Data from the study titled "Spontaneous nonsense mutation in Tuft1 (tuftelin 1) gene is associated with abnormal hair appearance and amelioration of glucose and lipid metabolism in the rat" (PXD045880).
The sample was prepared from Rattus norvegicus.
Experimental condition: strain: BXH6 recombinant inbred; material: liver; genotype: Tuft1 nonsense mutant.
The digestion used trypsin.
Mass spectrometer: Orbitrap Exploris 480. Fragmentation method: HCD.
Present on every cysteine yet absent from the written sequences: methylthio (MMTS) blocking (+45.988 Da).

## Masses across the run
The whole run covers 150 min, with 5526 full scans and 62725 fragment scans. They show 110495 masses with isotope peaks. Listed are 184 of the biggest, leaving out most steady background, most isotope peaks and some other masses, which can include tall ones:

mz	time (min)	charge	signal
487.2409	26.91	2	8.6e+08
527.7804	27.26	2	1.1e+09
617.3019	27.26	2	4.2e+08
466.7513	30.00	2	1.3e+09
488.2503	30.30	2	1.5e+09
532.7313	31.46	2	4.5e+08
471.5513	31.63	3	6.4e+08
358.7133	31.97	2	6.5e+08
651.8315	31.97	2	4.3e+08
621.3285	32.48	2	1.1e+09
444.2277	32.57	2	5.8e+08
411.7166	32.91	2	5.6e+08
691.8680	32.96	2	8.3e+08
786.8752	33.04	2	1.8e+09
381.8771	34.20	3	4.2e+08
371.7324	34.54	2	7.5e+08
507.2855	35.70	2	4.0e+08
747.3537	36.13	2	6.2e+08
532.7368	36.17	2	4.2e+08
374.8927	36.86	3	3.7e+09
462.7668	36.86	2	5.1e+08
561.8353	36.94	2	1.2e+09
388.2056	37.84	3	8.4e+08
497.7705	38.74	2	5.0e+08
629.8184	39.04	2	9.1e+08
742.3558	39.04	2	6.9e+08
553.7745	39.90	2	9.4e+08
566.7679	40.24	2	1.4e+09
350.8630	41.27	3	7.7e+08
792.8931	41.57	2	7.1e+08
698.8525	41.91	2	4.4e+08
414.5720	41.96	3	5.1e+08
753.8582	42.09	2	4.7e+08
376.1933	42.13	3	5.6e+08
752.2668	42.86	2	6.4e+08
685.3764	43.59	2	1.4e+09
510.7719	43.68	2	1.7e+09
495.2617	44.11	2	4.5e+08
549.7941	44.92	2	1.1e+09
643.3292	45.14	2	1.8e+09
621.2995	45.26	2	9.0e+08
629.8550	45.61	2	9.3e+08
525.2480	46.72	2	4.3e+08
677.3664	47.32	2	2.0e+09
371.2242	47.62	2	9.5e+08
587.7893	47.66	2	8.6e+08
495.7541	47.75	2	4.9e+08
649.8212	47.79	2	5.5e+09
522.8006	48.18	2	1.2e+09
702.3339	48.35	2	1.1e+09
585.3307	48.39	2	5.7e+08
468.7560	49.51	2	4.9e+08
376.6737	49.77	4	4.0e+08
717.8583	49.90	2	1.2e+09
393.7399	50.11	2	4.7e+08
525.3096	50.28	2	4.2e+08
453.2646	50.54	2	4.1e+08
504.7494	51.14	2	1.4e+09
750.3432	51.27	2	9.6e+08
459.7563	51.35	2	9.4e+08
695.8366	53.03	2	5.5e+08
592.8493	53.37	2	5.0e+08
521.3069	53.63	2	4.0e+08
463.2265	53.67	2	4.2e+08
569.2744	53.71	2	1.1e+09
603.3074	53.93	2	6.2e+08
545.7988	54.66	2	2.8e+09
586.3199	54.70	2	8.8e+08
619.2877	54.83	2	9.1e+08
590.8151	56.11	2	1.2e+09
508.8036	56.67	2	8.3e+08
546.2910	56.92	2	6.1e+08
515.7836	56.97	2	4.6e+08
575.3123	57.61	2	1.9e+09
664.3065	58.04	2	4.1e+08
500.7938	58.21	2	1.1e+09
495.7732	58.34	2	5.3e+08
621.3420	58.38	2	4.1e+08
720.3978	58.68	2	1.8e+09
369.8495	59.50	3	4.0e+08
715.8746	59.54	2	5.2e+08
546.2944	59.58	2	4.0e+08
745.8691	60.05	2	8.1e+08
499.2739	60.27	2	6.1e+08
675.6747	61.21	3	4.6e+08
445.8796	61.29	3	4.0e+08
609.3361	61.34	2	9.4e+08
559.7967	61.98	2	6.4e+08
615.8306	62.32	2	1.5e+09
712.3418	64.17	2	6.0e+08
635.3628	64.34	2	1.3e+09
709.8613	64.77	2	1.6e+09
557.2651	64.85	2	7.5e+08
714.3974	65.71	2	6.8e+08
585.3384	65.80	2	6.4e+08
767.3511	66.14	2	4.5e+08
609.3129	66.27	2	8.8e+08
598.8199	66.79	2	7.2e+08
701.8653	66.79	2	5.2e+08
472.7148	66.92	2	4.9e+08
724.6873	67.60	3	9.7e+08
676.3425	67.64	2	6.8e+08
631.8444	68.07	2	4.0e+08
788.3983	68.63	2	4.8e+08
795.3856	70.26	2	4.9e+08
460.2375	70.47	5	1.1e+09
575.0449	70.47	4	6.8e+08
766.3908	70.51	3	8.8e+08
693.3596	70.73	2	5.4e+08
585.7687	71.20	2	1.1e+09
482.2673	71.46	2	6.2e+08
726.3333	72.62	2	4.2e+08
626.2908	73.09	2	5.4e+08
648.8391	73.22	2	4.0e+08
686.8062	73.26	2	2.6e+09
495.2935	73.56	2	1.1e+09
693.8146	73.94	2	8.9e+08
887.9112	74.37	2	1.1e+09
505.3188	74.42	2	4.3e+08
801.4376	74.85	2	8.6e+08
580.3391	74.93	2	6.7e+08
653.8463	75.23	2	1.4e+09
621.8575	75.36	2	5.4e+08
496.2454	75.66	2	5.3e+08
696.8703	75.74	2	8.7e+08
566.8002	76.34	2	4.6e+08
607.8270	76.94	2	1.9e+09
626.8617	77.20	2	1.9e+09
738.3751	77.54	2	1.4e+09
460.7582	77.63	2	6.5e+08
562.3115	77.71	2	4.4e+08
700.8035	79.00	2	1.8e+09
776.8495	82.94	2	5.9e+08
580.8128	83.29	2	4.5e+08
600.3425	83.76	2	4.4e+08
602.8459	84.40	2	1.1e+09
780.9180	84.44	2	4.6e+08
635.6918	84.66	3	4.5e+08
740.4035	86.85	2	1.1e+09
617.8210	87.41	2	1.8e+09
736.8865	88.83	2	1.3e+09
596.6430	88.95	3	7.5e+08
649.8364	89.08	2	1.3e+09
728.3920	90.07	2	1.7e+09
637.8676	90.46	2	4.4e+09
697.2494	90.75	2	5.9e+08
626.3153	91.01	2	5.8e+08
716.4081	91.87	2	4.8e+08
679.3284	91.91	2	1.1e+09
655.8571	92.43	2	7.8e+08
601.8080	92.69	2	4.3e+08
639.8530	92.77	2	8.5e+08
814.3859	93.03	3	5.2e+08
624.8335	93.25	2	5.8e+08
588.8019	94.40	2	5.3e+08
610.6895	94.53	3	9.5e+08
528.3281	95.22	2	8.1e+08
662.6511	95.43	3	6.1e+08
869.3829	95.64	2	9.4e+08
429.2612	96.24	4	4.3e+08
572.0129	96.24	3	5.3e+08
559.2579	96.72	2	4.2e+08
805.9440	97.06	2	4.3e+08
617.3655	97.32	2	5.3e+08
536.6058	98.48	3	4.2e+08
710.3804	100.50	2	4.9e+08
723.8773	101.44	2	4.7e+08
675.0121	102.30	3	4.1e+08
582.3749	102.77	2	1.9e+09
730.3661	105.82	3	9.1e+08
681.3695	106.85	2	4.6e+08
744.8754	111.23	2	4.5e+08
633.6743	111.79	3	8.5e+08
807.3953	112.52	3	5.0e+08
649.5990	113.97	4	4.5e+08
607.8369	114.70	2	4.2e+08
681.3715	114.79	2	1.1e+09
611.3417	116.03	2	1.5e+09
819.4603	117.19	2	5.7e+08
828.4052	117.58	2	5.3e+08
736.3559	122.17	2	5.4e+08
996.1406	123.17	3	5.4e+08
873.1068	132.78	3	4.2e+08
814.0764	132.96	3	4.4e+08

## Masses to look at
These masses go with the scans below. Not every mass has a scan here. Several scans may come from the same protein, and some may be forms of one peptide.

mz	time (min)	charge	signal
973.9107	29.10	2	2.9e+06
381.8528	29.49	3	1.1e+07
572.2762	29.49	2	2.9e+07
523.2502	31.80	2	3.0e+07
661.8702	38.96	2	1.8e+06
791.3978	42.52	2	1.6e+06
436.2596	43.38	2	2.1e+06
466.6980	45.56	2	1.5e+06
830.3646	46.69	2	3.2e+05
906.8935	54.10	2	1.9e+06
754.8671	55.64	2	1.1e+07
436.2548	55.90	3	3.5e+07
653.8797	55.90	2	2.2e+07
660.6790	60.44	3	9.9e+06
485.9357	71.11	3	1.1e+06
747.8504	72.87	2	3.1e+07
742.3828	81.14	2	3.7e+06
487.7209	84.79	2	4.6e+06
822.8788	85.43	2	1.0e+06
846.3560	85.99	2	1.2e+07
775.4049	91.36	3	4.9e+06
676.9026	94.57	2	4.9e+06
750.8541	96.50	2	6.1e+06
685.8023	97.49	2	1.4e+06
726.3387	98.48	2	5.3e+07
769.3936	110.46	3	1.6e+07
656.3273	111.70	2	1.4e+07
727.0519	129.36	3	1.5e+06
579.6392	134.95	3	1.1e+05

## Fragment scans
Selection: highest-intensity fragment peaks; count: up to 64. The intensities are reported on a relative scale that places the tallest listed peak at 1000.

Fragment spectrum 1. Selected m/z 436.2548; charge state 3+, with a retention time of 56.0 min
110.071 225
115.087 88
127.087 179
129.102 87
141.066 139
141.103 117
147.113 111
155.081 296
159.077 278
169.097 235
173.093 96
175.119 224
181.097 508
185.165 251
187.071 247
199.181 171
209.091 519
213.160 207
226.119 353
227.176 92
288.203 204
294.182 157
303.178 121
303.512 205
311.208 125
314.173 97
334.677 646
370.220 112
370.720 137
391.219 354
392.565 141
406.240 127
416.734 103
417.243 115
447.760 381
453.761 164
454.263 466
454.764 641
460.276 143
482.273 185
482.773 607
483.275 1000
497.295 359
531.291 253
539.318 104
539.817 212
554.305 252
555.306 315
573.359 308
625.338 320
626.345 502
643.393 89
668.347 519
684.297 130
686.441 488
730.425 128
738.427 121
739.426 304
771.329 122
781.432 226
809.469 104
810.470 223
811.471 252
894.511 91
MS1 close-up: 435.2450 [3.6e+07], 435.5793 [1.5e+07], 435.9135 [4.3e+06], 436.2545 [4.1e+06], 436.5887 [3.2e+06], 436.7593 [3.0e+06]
Best hit: EALVIIHENIR
Confidence: 99%
Not ruled out: nothing close
Peak identities:
y5^2: 334.677
y5: 668.347
y7^2: 447.760
y8^2: 497.295
y6^2: 391.219
y4: 531.291
y6: 781.432
immonium H: 110.071
y1: 175.119
y2: 288.203
b3: 314.173
a2: 173.093
y7: 894.511
Another precursor seems to contribute: EPLGPALAHELR, 3+, precursor 434.91. Ions: y3 417.243, y4 554.305, y5 625.338, y6 738.427

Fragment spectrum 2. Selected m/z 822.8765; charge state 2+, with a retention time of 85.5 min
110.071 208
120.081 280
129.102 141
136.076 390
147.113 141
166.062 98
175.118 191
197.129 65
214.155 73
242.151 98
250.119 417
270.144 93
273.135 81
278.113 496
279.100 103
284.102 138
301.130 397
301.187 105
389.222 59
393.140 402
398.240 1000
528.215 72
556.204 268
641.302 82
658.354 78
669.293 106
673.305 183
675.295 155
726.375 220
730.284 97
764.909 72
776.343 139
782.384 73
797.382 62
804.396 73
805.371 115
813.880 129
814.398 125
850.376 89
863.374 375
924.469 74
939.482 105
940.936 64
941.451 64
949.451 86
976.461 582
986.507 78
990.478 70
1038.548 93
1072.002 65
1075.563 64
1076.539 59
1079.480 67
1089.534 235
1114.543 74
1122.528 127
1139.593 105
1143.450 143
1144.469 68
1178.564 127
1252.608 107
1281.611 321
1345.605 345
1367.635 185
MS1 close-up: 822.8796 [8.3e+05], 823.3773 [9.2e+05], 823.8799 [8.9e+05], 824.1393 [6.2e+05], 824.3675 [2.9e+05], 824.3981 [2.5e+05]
Best hit: NYDYILSTGCAPPGK
Confidence: 99%
Not ruled out: nothing close
Peak identities:
y4: 398.240
y10: 976.461
b2: 278.113
a2: 250.119
b3: 393.140
immonium Y: 136.076
y9: 863.374
b4: 556.204
y11: 1089.534
y13: 1367.635
y7: 675.295
y1-18: 129.102
y1: 147.113
y8: 776.343
y12: 1252.608
b5: 669.293
y3: 301.187
int YD: 279.100

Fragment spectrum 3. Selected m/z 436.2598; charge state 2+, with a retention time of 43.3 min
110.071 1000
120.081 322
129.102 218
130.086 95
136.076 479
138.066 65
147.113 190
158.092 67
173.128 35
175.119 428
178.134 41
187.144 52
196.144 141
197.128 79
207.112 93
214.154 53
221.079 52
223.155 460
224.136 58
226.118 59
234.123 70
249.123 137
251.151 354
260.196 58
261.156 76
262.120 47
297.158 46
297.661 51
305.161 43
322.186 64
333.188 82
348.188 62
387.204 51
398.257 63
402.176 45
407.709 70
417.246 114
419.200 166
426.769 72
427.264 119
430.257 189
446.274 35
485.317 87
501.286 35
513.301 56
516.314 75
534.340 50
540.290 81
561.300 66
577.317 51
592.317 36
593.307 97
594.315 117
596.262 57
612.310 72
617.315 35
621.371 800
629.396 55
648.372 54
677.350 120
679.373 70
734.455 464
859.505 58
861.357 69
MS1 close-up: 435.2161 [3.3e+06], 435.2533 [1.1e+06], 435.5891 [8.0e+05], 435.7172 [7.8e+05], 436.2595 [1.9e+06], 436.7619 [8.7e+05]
Best hit: HLSFIVR
Confidence: 95%
Not ruled out: nothing close
Peak identities:
immonium H: 110.071
y5: 621.371
y6: 734.455
a2: 223.155
y1: 175.119
b2: 251.151
immonium F: 120.081
b4-18^2: 234.123
y1-17: 158.092
y4: 534.340

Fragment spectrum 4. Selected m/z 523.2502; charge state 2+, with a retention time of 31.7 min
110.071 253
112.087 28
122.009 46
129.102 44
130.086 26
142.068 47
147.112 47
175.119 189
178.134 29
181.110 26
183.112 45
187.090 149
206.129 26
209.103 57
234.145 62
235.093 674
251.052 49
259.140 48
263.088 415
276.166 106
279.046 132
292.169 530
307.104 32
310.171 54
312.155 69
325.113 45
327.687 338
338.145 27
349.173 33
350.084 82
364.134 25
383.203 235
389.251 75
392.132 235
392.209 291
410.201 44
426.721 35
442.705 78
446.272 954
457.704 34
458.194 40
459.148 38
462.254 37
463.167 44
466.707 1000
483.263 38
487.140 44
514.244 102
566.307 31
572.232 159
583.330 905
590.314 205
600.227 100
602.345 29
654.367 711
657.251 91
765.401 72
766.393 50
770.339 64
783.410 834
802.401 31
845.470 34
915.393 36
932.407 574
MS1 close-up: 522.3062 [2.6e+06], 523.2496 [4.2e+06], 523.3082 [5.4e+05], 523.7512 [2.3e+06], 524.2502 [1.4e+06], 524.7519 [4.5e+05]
Best hit: LCEAHGITR
Confidence: 99%
Not ruled out: nothing close
Peak identities:
y8^2: 466.707
y4: 446.272
y5: 583.330
y7: 783.410
y6: 654.367
a2: 235.093
y8: 932.407
y5^2: 292.169
b2: 263.088
y6^2: 327.687
y7^2: 392.209
immonium H: 110.071
y7-18^2: 383.203
b3: 392.132
y1: 175.119
a5: 572.232
int CE: 279.046
y2: 276.166
p-18^2: 514.244
b5: 600.227
b6: 657.251
int CEA: 350.084
y3: 389.251
y7-18: 765.401
b7: 770.339
int AH: 209.103
int CE-28: 251.052
y2-17: 259.140
b4: 463.167
int CEAH: 487.140
y8-17^2: 458.194
y8-18^2: 457.704
y5-17: 566.307
immonium R-17: 112.087
int EAH: 338.145
int AH-28: 181.110
a3: 364.134

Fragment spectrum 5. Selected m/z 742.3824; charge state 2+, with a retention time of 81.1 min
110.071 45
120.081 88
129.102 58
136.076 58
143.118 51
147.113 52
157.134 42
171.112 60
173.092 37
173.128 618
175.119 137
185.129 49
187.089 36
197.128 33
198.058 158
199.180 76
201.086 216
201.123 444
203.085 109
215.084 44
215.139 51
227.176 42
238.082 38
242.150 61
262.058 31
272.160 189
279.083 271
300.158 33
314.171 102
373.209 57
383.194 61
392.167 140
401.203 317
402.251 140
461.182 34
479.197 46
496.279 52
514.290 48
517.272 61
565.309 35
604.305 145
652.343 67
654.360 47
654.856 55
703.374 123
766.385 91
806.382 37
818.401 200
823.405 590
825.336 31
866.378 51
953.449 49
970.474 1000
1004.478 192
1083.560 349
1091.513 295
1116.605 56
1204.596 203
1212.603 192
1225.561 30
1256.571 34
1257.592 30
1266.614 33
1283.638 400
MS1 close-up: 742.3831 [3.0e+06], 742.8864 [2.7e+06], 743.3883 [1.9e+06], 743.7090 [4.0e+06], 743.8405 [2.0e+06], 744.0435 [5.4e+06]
Best hit: TVAEIFGNSNYLR
Confidence: 99%
Not ruled out: nothing close
Peak identities:
y8: 970.474
a2: 173.128
y7: 823.405
b2: 201.123
y11: 1283.638
y9: 1083.560
b4: 401.203
int AE: 201.086
y10: 1212.603
b3: 272.160
y1: 175.119
int AEI: 314.171
y6: 766.385
immonium F: 120.081
y5: 652.343
b4-18: 383.194
int VA: 171.112
immonium Y: 136.076
a4: 373.209
b5-18: 496.279
int VA-28: 143.118
y8-17: 953.449
b5: 514.290
y7-17: 806.382
int AE-28: 173.092
y4: 565.309
y11-17: 1266.614
int VAE: 300.158

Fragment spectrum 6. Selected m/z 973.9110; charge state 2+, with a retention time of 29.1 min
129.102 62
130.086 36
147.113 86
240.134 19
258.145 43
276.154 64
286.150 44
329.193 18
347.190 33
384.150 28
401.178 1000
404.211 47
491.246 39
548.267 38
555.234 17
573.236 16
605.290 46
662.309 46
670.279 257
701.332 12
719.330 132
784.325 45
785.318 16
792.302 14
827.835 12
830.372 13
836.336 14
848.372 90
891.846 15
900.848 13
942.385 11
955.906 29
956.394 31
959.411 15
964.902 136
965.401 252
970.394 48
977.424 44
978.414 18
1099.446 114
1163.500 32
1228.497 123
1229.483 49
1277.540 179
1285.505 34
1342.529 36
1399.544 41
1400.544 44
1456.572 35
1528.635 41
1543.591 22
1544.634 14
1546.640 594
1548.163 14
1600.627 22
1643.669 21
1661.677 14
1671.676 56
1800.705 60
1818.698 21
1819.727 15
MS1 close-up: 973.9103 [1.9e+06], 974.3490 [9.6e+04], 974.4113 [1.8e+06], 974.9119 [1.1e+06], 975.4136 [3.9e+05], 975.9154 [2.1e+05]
Best hit: REDPGDNWEEGGGGSGAEK
Confidence: 99%
Not ruled out: nothing close
Peak identities:
b3: 401.178
y16: 1546.640
b6: 670.279
p-17^2: 965.401
y13: 1277.540
p-18^2: 964.902
y9: 719.330
b10: 1228.497
b9: 1099.446
y10: 848.372
y1: 147.113
y2: 276.154
y1-18: 129.102
b18: 1800.705
b17: 1671.676
b8: 970.394
y4: 404.211
y8: 662.309
y7: 605.290
b7: 784.325
y11: 977.424
b2: 286.150
b13 iso1: 1400.544
y2-18: 258.145
b13: 1399.544
y16-18: 1528.635
y5: 491.246
y6: 548.267
y1-17: 130.086
b12: 1342.529
b14: 1456.572
b11: 1285.505
y3: 347.190
y12: 1163.500
b3-17: 384.150
b15: 1543.591
b16: 1600.627
y17-18: 1643.669
b18-18^2: 891.846
y11-18: 959.411
b16-17^2: 792.302
y17: 1661.677
b17^2: 836.336
b18^2: 900.848
y10-18: 830.372

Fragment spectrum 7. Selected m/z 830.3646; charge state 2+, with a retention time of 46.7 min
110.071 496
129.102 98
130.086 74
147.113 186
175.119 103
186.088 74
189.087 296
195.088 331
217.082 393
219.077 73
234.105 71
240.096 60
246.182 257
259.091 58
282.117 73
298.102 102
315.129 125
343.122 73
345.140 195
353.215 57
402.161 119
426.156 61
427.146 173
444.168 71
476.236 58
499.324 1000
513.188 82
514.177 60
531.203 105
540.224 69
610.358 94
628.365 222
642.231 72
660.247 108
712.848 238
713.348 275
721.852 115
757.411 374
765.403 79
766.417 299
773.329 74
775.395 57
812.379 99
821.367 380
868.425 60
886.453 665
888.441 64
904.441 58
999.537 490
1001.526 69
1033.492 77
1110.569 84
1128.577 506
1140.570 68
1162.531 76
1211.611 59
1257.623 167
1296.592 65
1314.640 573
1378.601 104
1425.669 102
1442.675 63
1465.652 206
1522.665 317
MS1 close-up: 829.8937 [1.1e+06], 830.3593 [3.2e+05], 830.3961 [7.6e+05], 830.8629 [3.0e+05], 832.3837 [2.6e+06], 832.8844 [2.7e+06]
Best hit: HGSSEEEEWLTAER
Confidence: 99%
Not ruled out: nothing close
Peak identities:
y7-18: 886.453
immonium H: 110.071
p-18^2: 821.367
y6-18: 757.411
b2: 195.088
y13: 1522.665
y12: 1465.652
y11: 1378.601
y1: 175.119
y8: 1033.492
y9: 1162.531
b3: 282.117
y7: 904.441
y6: 775.395

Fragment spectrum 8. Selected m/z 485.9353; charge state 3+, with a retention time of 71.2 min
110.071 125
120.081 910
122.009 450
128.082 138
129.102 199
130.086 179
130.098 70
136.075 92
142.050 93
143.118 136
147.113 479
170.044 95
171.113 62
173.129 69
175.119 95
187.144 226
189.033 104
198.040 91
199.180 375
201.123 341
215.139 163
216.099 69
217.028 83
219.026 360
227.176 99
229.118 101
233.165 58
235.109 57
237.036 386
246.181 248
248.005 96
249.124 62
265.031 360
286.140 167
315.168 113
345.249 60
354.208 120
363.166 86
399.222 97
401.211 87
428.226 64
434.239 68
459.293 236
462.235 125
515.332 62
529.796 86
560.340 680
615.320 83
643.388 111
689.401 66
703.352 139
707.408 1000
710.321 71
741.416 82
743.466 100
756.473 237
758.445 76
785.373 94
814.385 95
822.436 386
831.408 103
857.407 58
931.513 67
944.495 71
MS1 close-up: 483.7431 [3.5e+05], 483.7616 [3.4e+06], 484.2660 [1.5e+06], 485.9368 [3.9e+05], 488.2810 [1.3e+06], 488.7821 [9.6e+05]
Best hit: IIGDLLQFQGSHK
Confidence: 99%
Not ruled out: nothing close
Peak identities:
immonium F: 120.081
y1: 147.113
a2: 199.180
y1-18: 129.102
y1-17: 130.086
int IGD: 286.140
y6: 703.352
immonium H: 110.071
y7: 831.408
b2: 227.176
b4: 399.222
y7-17: 814.385
y11^2: 615.320
y8: 944.495
y4: 428.226

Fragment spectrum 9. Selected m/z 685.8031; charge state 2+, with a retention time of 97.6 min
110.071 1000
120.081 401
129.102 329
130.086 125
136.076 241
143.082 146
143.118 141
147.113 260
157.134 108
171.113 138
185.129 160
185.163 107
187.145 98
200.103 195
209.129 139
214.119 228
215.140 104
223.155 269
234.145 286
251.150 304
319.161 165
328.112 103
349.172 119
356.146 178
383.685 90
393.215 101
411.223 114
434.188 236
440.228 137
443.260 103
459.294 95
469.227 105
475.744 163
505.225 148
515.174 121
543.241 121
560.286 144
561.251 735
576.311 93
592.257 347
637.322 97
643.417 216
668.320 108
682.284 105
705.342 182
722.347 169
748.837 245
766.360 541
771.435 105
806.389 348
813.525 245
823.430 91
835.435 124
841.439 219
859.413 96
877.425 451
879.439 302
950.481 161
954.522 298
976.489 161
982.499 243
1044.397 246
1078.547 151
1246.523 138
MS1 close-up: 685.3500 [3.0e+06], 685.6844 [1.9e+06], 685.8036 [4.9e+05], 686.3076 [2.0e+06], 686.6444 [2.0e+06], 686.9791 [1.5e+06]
Best hit: AAALCNVCELSGK
Confidence: 90%
Not ruled out: nothing close
Peak identities:
y1-18: 129.102
y1: 147.113
y9: 1044.397
b3: 214.119
b2: 143.082
y1-17: 130.086
y6: 682.284

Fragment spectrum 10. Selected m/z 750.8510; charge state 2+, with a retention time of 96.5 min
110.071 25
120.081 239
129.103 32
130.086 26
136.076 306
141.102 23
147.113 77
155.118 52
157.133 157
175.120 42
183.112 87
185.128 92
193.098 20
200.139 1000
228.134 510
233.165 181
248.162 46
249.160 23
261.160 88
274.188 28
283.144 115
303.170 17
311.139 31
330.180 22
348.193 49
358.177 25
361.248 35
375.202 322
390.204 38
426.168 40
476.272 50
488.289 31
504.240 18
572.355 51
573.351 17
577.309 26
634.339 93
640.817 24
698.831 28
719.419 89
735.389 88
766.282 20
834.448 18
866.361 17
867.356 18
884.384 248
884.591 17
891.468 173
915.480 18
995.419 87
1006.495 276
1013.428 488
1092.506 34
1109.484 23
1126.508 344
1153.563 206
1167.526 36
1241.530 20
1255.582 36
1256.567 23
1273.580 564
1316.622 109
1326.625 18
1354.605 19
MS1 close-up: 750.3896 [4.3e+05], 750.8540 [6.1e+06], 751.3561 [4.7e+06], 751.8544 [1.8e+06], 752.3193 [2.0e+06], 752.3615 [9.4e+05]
Best hit: NIFIECTGTDLTK
Confidence: 90%
Not ruled out: nothing close
Peak identities:
a2: 200.139
y11: 1273.580
b2: 228.134
y9: 1013.428
y10: 1126.508
b3: 375.202
y8: 884.384
immonium F: 120.081
int IF-28: 233.165
y6: 634.339
int IF: 261.160
y7: 735.389
y9-18: 995.419
y1: 147.113
y4: 476.272
y2: 248.162
int FIE: 390.204
y11-18: 1255.582
y3: 361.248
y1-18: 129.103
b4: 488.289
y1-17: 130.086
b3-17: 358.177
y10-17: 1109.484
y11-17: 1256.567
b12: 1354.605
y8-17: 867.356
Another precursor seems to contribute: AIYFDGDFGQIVR, 2+, precursor 750.88. Ions: y1 175.120, b2 185.128, y2 274.188, b3 348.193, y5 572.355, y6 719.419, y7 834.448, y8 891.468, y9 1006.495, y10 1153.563, y11 1316.622

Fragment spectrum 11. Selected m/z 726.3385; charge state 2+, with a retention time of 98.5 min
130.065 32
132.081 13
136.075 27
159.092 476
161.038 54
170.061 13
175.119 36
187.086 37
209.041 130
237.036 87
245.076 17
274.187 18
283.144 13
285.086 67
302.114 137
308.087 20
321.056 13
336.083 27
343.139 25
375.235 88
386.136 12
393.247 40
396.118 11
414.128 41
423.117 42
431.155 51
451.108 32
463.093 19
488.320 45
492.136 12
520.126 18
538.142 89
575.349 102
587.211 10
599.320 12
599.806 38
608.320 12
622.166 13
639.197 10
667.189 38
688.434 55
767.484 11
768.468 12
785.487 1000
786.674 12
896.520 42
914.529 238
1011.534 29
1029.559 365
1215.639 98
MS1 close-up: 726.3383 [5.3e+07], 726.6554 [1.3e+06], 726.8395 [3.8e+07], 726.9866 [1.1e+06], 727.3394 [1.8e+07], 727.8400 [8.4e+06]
Best hit: SCWDEPLSITVR
Confidence: 99%
Not ruled out: nothing close
Peak identities:
y7: 785.487
immonium W: 159.092
y9: 1029.559
y8: 914.529
int WD: 302.114
a2: 209.041
y5: 575.349
y10: 1215.639
b4: 538.142
y3: 375.235
b2: 237.036
y6: 688.434
int WDE: 431.155
y4: 488.320
b3: 423.117
y8-18: 896.520
y7^2: 393.247
y10-17^2: 599.806
b5: 667.189
y1: 175.119
int CWD: 451.108
int CW: 336.083
int CW-28: 308.087
y2: 274.187
b4-18: 520.126
int DE: 245.076
y10-18^2: 599.320
y10^2: 608.320
y7-18: 767.484

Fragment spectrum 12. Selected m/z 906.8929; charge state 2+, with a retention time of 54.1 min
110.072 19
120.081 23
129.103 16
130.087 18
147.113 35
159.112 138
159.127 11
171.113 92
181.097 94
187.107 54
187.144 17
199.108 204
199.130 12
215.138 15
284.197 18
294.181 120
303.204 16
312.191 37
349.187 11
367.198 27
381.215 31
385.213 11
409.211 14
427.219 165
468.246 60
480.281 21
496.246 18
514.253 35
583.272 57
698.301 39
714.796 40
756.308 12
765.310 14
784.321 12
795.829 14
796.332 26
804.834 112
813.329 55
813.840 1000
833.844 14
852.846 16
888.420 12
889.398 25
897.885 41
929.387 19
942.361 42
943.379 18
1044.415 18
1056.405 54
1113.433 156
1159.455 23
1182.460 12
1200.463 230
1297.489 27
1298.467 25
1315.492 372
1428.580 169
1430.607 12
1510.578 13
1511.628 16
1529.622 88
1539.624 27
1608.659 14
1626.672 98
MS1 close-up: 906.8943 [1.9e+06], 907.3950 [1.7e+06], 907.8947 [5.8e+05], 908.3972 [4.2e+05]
Best hit: SVPTIDSGNEDDDSSFK
Confidence: 99%
Not ruled out: nothing close
Peak identities:
y15^2: 813.840
y12: 1315.492
y11: 1200.463
int PT: 199.108
y13: 1428.580
int PTID: 427.219
y10: 1113.433
a2: 159.112
y2: 294.181
y15-18^2: 804.834
y15: 1626.672
int PT-18: 181.097
int PT-28: 171.113
y14: 1529.622
y4: 468.246
y5: 583.272
y7: 813.329
b2: 187.107
y9: 1056.405
y8: 942.361
p-18^2: 897.885
y13^2: 714.796
y6: 698.301
int PTI: 312.191
y1: 147.113
int PTIDS: 514.253
y3: 381.215
b4-18: 367.198
y12-18: 1297.489
y12-17: 1298.467
immonium F: 120.081
b5-18: 480.281
y1-17: 130.087
int TI-28: 187.144
y14-18: 1511.628
y1-18: 129.103
int TI: 215.138
y15-18: 1608.659
y14^2: 765.310
y14-18^2: 756.308
y11-18: 1182.460
b4: 385.213

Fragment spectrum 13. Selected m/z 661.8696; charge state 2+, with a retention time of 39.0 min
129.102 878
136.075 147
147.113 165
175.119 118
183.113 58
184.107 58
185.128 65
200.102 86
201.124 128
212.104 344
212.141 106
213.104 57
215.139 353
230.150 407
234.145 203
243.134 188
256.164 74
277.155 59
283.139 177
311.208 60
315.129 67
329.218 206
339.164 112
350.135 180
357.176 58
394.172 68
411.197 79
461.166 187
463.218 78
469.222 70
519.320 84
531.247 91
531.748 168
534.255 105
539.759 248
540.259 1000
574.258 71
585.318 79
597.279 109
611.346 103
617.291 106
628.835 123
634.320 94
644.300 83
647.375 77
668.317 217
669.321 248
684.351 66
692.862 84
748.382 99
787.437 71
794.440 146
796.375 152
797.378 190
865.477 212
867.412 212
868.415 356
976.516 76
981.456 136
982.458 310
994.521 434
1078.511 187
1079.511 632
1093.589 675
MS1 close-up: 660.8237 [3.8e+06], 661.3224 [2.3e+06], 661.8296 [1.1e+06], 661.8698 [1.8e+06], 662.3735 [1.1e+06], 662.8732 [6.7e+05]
Best hit: TKVEAFQTAISK
Confidence: 99%
Not ruled out: nothing close
Peak identities:
y1-18: 129.102
y10: 1093.589
y9: 994.521
b2: 230.150
y8: 865.477
b3: 329.218
y2: 234.145
y1: 147.113
y7: 794.440
b2-18: 212.141
y11^2: 611.346
y6: 647.375
b9: 976.516
b3-18: 311.208
Another precursor seems to contribute: LEPNAQAQMYR, 2+, precursor 660.82. Ions: y1 175.119, b2 243.134, y3 469.222, y4 597.279, y5 668.317, y6 796.375, y7 867.412, y8 981.456, y9 1078.511

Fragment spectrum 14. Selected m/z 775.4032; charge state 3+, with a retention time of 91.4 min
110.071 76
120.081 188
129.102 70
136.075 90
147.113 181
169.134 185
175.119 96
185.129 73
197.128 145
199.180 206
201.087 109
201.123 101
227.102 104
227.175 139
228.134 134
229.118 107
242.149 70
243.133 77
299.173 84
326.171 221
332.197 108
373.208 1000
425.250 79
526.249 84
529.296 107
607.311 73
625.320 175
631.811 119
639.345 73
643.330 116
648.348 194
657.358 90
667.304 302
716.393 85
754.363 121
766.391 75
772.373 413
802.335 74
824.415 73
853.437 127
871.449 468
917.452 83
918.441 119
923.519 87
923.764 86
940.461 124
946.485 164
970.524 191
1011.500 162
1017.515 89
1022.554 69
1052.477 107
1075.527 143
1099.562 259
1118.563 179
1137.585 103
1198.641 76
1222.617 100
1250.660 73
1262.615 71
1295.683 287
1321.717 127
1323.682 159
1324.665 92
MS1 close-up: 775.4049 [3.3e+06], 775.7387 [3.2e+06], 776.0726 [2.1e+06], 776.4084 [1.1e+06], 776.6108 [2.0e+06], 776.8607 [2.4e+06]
Best hit: EALETVEVSAPVEVVDQGVPEK
Confidence: 99%
Not ruled out: nothing close
Peak identities:
y3: 373.208
b8: 871.449
b7: 772.373
y12: 1295.683
y10: 1099.562
int PVE: 326.171
y12^2: 648.348
y9: 970.524
int PV-28: 169.134
y1: 147.113
b6-18: 625.320
b10-18: 1011.500
int PV: 197.128
b8-18: 853.437
b9-18: 940.461
b7-18: 754.363
b6: 643.330
b2: 201.087
y5: 529.296
int VE: 229.118
int PE: 227.102
int TV: 201.123
y6: 657.358
b5-18: 526.249
int LE: 243.133
y11: 1198.641
int AL: 185.129
y6-18: 639.345
y1-18: 129.102

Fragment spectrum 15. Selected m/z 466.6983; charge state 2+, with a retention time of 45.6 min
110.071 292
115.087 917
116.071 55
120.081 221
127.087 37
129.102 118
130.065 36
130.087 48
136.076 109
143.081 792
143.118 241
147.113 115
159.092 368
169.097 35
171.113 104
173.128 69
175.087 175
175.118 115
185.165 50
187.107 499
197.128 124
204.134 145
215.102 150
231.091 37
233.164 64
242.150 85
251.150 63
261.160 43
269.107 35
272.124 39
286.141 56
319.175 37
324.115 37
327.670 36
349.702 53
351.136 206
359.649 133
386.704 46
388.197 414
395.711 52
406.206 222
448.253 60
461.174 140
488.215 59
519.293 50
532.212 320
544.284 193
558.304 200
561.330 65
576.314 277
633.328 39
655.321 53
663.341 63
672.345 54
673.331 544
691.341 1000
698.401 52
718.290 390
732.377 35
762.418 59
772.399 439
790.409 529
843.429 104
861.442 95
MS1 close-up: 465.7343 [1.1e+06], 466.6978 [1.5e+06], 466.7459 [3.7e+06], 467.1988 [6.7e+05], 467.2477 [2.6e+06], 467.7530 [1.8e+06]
Best hit: DVWAHCR
Confidence: 99%
Not ruled out: nothing close
Peak identities:
a2: 187.107
y5: 718.290
immonium W: 159.092
y4: 532.212
immonium H: 110.071
y5-17^2: 351.136
b2: 215.102
y3: 461.174
y5^2: 359.649
y1: 175.118
y2: 324.115

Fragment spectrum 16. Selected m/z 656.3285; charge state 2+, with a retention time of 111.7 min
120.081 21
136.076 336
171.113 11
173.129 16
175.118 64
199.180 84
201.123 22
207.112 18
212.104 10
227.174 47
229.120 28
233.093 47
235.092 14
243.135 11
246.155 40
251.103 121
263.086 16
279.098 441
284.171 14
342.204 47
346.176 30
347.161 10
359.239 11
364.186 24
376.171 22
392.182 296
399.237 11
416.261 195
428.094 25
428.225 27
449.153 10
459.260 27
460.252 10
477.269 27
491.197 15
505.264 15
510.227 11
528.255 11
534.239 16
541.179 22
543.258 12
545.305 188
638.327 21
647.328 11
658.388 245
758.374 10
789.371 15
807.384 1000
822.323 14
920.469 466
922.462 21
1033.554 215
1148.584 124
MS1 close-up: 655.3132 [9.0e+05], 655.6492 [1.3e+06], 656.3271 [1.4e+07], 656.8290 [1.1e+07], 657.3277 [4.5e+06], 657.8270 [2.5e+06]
Best hit: YDLLCLEGLAR
Confidence: 99%
Not ruled out: nothing close
Peak identities:
y7: 807.384
y8: 920.469
b2: 279.098
immonium Y: 136.076
b3: 392.182
y6: 658.388
y9: 1033.554
y4: 416.261
y5: 545.305
y10: 1148.584
a2: 251.103
int LL-28: 199.180
y1: 175.118
int DLL: 342.204
int LL: 227.174
y2: 246.155
int DL: 229.120
a4: 477.269
a3: 364.186
int LLC: 376.171
int DL-28: 201.123
int LC: 263.086
b4: 505.264
int DLLC: 491.197
y7-18: 789.371
int LC-28: 235.092
y4-17: 399.237
int GL: 171.113
y3: 359.239
int LE: 243.135
int CLEG: 449.153

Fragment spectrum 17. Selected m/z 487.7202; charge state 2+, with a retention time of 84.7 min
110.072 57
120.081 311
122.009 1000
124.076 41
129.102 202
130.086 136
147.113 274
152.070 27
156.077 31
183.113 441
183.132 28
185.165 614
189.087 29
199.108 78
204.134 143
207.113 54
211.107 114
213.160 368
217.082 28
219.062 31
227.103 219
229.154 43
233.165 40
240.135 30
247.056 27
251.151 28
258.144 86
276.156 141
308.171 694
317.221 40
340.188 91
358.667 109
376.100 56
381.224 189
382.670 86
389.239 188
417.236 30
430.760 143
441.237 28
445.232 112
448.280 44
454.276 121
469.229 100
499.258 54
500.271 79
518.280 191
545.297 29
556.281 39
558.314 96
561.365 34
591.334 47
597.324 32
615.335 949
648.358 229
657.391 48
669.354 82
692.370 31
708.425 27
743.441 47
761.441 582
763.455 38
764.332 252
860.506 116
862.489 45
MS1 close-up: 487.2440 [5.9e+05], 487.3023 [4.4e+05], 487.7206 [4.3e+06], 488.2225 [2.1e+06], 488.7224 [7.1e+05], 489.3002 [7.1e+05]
Best hit: [Gln->pyro-Glu]-QVCPELEK
Confidence: 99%
Not ruled out: nothing close
Peak identities:
y5: 615.335
y5^2: 308.171
a2: 183.113
y1: 147.113
y6: 764.332
y1-18: 129.102
y4: 518.280
y3: 389.239
y2: 276.156
y1-17: 130.086
b2: 211.107
int PELE: 469.229
int PEL: 340.188
y2-18: 258.144
y6^2: 382.670
y4-18: 500.271
int CPE: 376.100
y5-18: 597.324

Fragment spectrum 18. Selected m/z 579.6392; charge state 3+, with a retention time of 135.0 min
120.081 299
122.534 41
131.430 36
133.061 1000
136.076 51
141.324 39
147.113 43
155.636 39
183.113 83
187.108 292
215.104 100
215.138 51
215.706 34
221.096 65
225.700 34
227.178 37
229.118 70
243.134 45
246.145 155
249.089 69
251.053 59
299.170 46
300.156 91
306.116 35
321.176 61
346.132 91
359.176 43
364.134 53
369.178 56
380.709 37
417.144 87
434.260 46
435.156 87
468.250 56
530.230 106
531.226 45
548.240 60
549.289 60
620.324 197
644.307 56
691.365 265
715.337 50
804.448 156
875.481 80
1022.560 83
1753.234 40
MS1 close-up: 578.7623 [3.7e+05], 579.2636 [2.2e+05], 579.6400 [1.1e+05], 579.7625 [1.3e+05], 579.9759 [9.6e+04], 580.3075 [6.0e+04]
Best hit: DVMLNAAFALAADISSK
Confidence: 99%
Not ruled out: nothing close
Peak identities:
immonium F: 120.081
a2: 187.108
y7: 691.365
y6: 620.324
y8: 804.448
b2: 215.104
int ADI: 300.156
y10: 1022.560
y9: 875.481
y3: 321.176
y5: 549.289
b6: 644.307
b7: 715.337
y4: 434.260
int LNA: 299.170
y1: 147.113
int MLN: 359.176

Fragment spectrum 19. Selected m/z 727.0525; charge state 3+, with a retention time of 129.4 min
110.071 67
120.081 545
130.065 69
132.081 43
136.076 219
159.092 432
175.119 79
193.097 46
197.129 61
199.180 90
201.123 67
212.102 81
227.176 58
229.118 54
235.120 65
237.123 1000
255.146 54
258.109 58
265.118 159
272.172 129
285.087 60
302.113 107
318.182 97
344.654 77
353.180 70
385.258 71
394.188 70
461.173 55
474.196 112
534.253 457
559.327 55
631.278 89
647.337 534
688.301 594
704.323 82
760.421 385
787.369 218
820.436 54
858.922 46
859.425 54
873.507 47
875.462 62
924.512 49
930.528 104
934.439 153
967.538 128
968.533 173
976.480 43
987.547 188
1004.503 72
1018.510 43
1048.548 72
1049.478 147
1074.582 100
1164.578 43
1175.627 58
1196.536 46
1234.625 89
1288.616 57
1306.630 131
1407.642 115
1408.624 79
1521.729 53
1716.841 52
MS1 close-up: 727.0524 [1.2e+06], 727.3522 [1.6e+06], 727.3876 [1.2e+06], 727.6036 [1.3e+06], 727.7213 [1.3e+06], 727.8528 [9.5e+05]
Best hit: FGLLQGTSAETSGGLLICLPR
Confidence: 99%
Not ruled out: nothing close
Peak identities:
immonium F: 120.081
y5: 647.337
y4: 534.253
y6: 760.421
y9: 987.547
b14: 1306.630
y2: 272.172
y8: 930.528
y10: 1074.582
b3: 318.182
y1: 175.119
b10: 1004.503
y3: 385.258
b9: 875.462
y11: 1175.627
b14-18: 1288.616
b5: 559.327
y2-17: 255.146
y7: 873.507

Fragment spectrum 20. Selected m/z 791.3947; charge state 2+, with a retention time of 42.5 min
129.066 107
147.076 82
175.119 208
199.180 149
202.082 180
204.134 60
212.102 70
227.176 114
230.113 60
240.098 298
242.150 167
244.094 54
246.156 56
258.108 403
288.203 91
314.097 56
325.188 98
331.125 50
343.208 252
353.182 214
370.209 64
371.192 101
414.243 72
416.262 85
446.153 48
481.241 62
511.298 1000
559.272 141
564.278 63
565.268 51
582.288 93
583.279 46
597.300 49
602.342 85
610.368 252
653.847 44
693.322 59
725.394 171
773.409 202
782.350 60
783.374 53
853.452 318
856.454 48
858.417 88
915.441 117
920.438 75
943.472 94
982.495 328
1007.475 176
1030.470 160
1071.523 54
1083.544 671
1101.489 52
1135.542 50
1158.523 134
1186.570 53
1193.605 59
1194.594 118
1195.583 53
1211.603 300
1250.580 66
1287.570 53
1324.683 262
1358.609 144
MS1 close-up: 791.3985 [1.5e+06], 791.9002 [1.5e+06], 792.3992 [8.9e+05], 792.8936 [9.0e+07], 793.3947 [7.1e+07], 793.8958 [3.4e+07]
Best hit: EQLQTEQDVPAPAR
Confidence: 99%
Not ruled out: nothing close
Peak identities:
y5: 511.298
y10: 1083.544
b2: 258.108
y9: 982.495
y8: 853.452
y11: 1211.603
b2-18: 240.098
y12: 1324.683
y6: 610.368
y3: 343.208
b3-18: 353.182
y1: 175.119
y7: 725.394
int QL: 242.150
b3: 371.192
b5-18: 582.288
y4: 414.243
int QLQ: 370.209
b4-18: 481.241
a2: 230.113
y2: 246.156
int QD: 244.094
y11-18^2: 597.300
y12-18^2: 653.847

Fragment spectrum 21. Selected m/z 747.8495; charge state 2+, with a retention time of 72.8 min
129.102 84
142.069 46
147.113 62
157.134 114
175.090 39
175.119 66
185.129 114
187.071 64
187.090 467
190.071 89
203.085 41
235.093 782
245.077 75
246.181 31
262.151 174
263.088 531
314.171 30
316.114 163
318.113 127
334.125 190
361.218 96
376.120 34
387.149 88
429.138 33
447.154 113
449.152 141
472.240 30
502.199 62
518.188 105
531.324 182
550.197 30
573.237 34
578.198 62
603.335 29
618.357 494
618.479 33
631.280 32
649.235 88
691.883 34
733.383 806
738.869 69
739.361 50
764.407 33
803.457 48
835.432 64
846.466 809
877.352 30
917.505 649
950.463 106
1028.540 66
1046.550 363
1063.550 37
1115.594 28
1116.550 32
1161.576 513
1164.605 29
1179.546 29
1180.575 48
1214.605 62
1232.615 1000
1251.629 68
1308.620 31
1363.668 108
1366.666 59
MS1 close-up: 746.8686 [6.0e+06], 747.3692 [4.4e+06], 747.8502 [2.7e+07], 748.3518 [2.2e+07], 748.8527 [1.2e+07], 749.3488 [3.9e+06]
Best hit: MMADEALDSGLVSR
Confidence: 99%
Not ruled out: nothing close
Peak identities:
y12: 1232.615
y8: 846.466
y7: 733.383
a2: 235.093
y9: 917.505
b2: 263.088
y11: 1161.576
y6: 618.357
y10: 1046.550
b3: 334.125
y5: 531.324
y2: 262.151
b3-18: 316.114
b4: 449.152
int MAD: 318.113
int AL-28: 157.134
int AL: 185.129
int MADE: 447.154
y13: 1363.668
y3: 361.218
int ADEA: 387.149
b6: 649.235
b2-18: 245.077
y1: 175.119
y10-18: 1028.540
int AD: 187.071
y12-18: 1214.605
b5: 578.198
int MA: 203.085
int MA-28: 175.090
a5: 550.197
int EAL: 314.171
b8: 877.352

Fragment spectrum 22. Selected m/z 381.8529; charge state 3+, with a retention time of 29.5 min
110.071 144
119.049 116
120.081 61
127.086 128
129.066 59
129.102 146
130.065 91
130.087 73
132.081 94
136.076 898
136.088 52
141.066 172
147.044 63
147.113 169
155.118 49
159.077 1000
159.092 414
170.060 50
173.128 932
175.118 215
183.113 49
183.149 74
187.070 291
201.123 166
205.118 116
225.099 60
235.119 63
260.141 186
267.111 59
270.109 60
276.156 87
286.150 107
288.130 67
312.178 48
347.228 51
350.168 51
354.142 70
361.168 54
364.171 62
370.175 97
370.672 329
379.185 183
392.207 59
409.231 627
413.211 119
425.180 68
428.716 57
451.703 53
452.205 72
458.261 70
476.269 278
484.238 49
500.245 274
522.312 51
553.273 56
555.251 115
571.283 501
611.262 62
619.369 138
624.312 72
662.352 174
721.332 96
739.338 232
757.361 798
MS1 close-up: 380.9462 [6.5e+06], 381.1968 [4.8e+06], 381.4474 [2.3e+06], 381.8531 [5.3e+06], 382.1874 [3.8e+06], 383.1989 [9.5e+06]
Best hit: DATVWASHEK
Confidence: 99%
Not ruled out: nothing close
Peak identities:
a2: 159.077
int TV-28: 173.128
y6: 757.361
y5: 571.283
immonium W: 159.092
y6-17^2: 370.672
b2: 187.070
y4: 500.245
y6^2: 379.185
y1: 147.113
int TV: 201.123
y1-18: 129.102
immonium H: 110.071
y3: 413.211
b5-18: 555.251
y7^3: 286.150
y6-18^2: 370.175
y2: 276.156
y1-17: 130.087
int SHE: 354.142
int ASHE: 425.180
int SH: 225.099
b3-18: 270.109
y7^2: 428.716
y5-18: 553.273
int TV-18: 183.113

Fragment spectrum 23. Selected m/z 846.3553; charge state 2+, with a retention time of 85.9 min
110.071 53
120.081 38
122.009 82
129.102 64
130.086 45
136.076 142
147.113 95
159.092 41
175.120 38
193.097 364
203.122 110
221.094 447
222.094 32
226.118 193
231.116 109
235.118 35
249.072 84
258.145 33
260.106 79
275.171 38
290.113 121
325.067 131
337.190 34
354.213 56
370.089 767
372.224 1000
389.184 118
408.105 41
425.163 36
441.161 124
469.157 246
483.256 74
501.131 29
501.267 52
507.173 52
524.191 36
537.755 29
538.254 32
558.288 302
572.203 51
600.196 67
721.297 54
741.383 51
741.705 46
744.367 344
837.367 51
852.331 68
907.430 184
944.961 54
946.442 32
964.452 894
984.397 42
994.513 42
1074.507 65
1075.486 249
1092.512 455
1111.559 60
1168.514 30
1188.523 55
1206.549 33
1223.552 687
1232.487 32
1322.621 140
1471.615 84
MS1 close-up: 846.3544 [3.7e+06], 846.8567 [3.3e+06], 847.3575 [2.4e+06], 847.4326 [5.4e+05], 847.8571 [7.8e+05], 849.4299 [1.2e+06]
Best hit: GYCVMQGYWGEPQK
Confidence: 99%
Not ruled out: nothing close
Peak identities:
y3: 372.224
y8: 964.452
b3: 370.089
y10: 1223.552
y9: 1092.512
b2: 221.094
a2: 193.097
y6: 744.367
y5: 558.288
y9-17: 1075.486
b4: 469.157
int PQ: 226.118
y7: 907.430
immonium Y: 136.076
y11: 1322.621
a4: 441.161
int VM-28: 203.122
int VM: 231.116
y1: 147.113
int CV: 249.072
y12: 1471.615
int MQ: 260.106
y4-18: 483.256
b5: 600.196
y9-18: 1074.507
y1-18: 129.102
y3-18: 354.213
y4: 501.267
a5: 572.203
y1-17: 130.086
immonium W: 159.092
y2: 275.171
y2-17: 258.145
y9-18^2 iso1: 538.254
y8-18: 946.442
y9-18^2: 537.755

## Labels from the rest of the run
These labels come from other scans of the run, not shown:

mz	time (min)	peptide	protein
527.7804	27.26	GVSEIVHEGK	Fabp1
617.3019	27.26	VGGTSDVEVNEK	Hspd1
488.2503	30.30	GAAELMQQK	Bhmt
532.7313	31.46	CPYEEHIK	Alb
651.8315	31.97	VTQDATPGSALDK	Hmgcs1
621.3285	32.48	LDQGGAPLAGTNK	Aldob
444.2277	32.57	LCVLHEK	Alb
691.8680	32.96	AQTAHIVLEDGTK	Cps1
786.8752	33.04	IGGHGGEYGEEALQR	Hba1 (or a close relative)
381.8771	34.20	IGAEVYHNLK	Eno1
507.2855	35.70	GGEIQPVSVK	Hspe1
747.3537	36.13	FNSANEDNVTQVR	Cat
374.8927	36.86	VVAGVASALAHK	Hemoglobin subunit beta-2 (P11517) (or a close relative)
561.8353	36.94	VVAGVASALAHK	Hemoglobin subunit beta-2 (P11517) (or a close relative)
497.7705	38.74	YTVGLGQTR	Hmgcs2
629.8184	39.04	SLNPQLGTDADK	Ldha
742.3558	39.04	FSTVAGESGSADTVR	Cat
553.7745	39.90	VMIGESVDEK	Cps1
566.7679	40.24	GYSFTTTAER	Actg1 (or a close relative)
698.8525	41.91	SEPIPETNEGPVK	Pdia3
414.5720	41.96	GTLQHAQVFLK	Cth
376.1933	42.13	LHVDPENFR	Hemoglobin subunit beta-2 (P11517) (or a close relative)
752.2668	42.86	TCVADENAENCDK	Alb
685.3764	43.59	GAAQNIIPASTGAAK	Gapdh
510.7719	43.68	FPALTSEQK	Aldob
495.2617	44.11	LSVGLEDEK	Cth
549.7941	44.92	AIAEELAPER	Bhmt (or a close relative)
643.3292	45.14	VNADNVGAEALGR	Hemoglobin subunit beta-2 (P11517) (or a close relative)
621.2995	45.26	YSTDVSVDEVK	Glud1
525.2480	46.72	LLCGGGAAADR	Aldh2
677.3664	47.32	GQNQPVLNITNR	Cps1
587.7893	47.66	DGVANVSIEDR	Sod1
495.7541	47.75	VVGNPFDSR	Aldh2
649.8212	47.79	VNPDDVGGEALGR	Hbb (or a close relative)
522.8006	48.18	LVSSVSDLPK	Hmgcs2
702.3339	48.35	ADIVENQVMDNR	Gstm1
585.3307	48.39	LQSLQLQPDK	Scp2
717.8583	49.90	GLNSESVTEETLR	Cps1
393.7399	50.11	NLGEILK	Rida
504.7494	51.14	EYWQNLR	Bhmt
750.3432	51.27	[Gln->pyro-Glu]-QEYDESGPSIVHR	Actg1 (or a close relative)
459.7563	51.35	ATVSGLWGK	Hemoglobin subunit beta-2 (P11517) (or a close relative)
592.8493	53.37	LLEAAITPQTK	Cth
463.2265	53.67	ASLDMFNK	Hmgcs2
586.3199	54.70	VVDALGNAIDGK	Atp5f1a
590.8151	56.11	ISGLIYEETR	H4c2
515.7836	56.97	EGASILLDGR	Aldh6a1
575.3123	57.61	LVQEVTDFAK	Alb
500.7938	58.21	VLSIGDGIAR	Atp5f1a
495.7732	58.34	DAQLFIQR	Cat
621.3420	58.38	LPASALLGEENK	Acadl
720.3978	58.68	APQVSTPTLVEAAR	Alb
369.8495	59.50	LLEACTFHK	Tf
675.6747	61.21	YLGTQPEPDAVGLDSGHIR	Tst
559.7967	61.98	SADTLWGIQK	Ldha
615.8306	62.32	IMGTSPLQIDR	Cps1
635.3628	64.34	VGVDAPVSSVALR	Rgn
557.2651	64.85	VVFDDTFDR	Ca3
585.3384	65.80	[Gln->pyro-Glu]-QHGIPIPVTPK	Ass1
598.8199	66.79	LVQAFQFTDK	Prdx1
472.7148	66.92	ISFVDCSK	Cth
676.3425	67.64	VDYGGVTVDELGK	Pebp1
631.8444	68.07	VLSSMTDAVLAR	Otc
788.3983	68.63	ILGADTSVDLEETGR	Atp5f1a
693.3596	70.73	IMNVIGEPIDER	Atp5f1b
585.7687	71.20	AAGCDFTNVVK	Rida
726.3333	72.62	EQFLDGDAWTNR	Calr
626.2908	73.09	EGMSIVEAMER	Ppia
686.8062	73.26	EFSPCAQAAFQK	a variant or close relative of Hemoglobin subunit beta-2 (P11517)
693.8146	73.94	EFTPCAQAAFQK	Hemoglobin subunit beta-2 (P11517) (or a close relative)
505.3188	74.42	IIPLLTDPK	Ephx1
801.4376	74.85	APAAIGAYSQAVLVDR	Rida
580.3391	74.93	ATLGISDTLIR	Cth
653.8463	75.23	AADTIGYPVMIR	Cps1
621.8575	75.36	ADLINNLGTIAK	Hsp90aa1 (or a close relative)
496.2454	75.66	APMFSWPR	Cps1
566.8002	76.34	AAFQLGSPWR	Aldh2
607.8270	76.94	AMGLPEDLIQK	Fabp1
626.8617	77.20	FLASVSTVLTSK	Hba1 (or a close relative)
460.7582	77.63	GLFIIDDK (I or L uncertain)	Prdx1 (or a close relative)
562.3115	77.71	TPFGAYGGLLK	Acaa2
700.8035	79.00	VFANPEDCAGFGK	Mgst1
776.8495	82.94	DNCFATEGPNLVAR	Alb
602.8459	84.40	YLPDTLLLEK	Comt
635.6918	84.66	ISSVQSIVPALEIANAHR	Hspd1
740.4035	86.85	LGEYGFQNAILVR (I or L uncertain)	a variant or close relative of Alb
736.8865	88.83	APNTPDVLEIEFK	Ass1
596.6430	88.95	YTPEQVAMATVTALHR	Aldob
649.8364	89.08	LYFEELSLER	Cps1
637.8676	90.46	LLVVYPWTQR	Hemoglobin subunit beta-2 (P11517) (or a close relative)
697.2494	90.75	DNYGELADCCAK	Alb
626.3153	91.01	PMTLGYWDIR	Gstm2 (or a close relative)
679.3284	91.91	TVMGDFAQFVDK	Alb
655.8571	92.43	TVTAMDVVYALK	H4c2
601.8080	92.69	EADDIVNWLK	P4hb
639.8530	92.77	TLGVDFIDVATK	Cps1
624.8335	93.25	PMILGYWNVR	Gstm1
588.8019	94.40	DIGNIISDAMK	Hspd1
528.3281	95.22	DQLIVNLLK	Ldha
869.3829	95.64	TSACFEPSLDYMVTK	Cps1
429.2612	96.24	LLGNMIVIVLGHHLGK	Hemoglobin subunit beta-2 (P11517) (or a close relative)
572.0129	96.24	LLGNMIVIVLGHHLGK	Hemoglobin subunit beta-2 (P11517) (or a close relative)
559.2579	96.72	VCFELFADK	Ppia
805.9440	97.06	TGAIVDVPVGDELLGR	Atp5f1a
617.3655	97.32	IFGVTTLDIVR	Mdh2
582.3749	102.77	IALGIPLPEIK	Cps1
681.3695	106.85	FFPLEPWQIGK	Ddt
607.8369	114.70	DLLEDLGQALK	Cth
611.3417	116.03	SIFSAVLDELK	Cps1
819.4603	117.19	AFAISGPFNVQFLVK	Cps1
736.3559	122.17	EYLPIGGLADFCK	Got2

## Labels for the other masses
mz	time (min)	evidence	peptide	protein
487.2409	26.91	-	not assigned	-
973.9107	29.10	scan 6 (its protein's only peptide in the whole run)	REDPGDNWEEGGGGSGAEK	Cdv3 (rests on one peptide)
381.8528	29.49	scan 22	DATVWASHEK	Shmt1
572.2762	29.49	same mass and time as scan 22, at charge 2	DATVWASHEK	Shmt1
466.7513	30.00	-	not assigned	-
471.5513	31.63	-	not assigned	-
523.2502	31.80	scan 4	LCEAHGITR	Major urinary protein (P02761)
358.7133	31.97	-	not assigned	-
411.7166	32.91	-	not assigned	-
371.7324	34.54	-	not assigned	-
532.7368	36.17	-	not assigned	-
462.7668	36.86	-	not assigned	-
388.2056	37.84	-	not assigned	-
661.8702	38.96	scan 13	TKVEAFQTAISK	Psme2
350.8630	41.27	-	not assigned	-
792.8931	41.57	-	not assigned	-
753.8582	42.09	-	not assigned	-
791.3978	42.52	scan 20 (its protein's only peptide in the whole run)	EQLQTEQDVPAPAR	Rnf170 (rests on one peptide)
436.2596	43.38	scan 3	HLSFIVR	Usp9x
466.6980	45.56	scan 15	DVWAHCR	Spp2
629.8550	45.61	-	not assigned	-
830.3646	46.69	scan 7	HGSSEEEEWLTAER	Usp9x
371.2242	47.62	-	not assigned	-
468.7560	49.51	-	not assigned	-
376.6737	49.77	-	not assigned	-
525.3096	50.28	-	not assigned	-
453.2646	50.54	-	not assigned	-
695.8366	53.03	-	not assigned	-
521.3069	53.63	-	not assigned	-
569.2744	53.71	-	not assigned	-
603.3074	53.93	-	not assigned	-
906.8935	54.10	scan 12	SVPTIDSGNEDDDSSFK	Eif5b
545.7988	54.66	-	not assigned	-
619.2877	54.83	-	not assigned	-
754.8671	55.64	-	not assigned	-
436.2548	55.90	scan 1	EALVIIHENIR	Acsf2
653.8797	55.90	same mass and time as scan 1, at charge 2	EALVIIHENIR	Acsf2
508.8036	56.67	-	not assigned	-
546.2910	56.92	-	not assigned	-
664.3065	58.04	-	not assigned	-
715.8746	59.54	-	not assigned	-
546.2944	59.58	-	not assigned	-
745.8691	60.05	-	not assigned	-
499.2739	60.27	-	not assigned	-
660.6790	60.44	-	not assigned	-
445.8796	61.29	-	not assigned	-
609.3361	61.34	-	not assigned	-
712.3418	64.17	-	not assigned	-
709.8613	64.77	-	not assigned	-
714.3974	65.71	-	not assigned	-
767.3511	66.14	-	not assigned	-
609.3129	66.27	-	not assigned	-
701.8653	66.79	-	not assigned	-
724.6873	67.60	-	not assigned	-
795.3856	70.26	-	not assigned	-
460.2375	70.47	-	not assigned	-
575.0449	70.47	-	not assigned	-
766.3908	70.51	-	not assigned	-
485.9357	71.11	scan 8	IIGDLLQFQGSHK	Psme4
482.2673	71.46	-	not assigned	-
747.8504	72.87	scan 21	MMADEALDSGLVSR	Ech1
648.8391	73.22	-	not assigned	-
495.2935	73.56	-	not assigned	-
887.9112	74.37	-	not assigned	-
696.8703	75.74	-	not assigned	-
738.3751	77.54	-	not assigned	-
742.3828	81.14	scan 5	TVAEIFGNSNYLR	Psmd5
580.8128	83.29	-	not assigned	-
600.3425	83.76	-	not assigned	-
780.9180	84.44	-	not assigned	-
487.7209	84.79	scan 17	[Gln->pyro-Glu]-QVCPELEK	Acsf2
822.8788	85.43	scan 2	NYDYILSTGCAPPGK	Gnmt
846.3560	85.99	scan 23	GYCVMQGYWGEPQK	Acsf2
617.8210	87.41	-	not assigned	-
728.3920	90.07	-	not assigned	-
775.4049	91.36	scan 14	EALETVEVSAPVEVVDQGVPEK	Eif5b
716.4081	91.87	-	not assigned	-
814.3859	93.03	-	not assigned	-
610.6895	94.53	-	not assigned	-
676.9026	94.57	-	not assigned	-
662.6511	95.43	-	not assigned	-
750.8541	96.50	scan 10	NIFIECTGTDLTK	Farsb
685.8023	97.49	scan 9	AAALCNVCELSGK	Trappc11
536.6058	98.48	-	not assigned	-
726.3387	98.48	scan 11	SCWDEPLSITVR	Acot2 (or a close relative)
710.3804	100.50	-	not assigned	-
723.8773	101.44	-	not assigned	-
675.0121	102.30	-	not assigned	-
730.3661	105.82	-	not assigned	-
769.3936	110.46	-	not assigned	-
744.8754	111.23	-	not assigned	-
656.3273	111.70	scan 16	YDLLCLEGLAR	Farsb
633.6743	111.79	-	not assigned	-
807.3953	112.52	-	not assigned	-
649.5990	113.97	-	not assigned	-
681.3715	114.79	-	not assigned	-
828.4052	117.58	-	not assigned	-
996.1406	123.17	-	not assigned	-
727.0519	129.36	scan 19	FGLLQGTSAETSGGLLICLPR	Selenide, water dikinase 2 (A0A8I6AUE8)
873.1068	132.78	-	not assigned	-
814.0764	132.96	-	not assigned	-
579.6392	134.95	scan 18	DVMLNAAFALAADISSK	Ech1

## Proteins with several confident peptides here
- Scans 1, 17 and 23: 3 peptides of Medium-chain acyl-CoA ligase ACSF2, mitochondrial (Acsf2, Q499N5). These scans cover residues 89-99, 192-199 and 465-478 of its 615 residues.
- Scans 3 and 7: 2 peptides of ubiquitinyl hydrolase 1 (Usp9x, A0A0G2K2C7). These scans cover residues 372-385 and 890-896 of its 2559 residues.
- Scans 10 and 16: 2 peptides of Phenylalanine--tRNA ligase beta subunit (Farsb, Q68FT7). These scans cover residues 72-82 and 250-262 of its 589 residues.
- Scans 12 and 14: 2 peptides of Eukaryotic translation initiation factor 5B (Eif5b, B2GUV7). These scans cover residues 209-225 and 461-482 of its 1216 residues.
- Scans 18 and 21: 2 peptides of Delta(3,5)-Delta(2,4)-dienoyl-CoA isomerase, mitochondrial (Ech1, Q62651). These scans cover residues 231-244 and 250-266 of its 327 residues.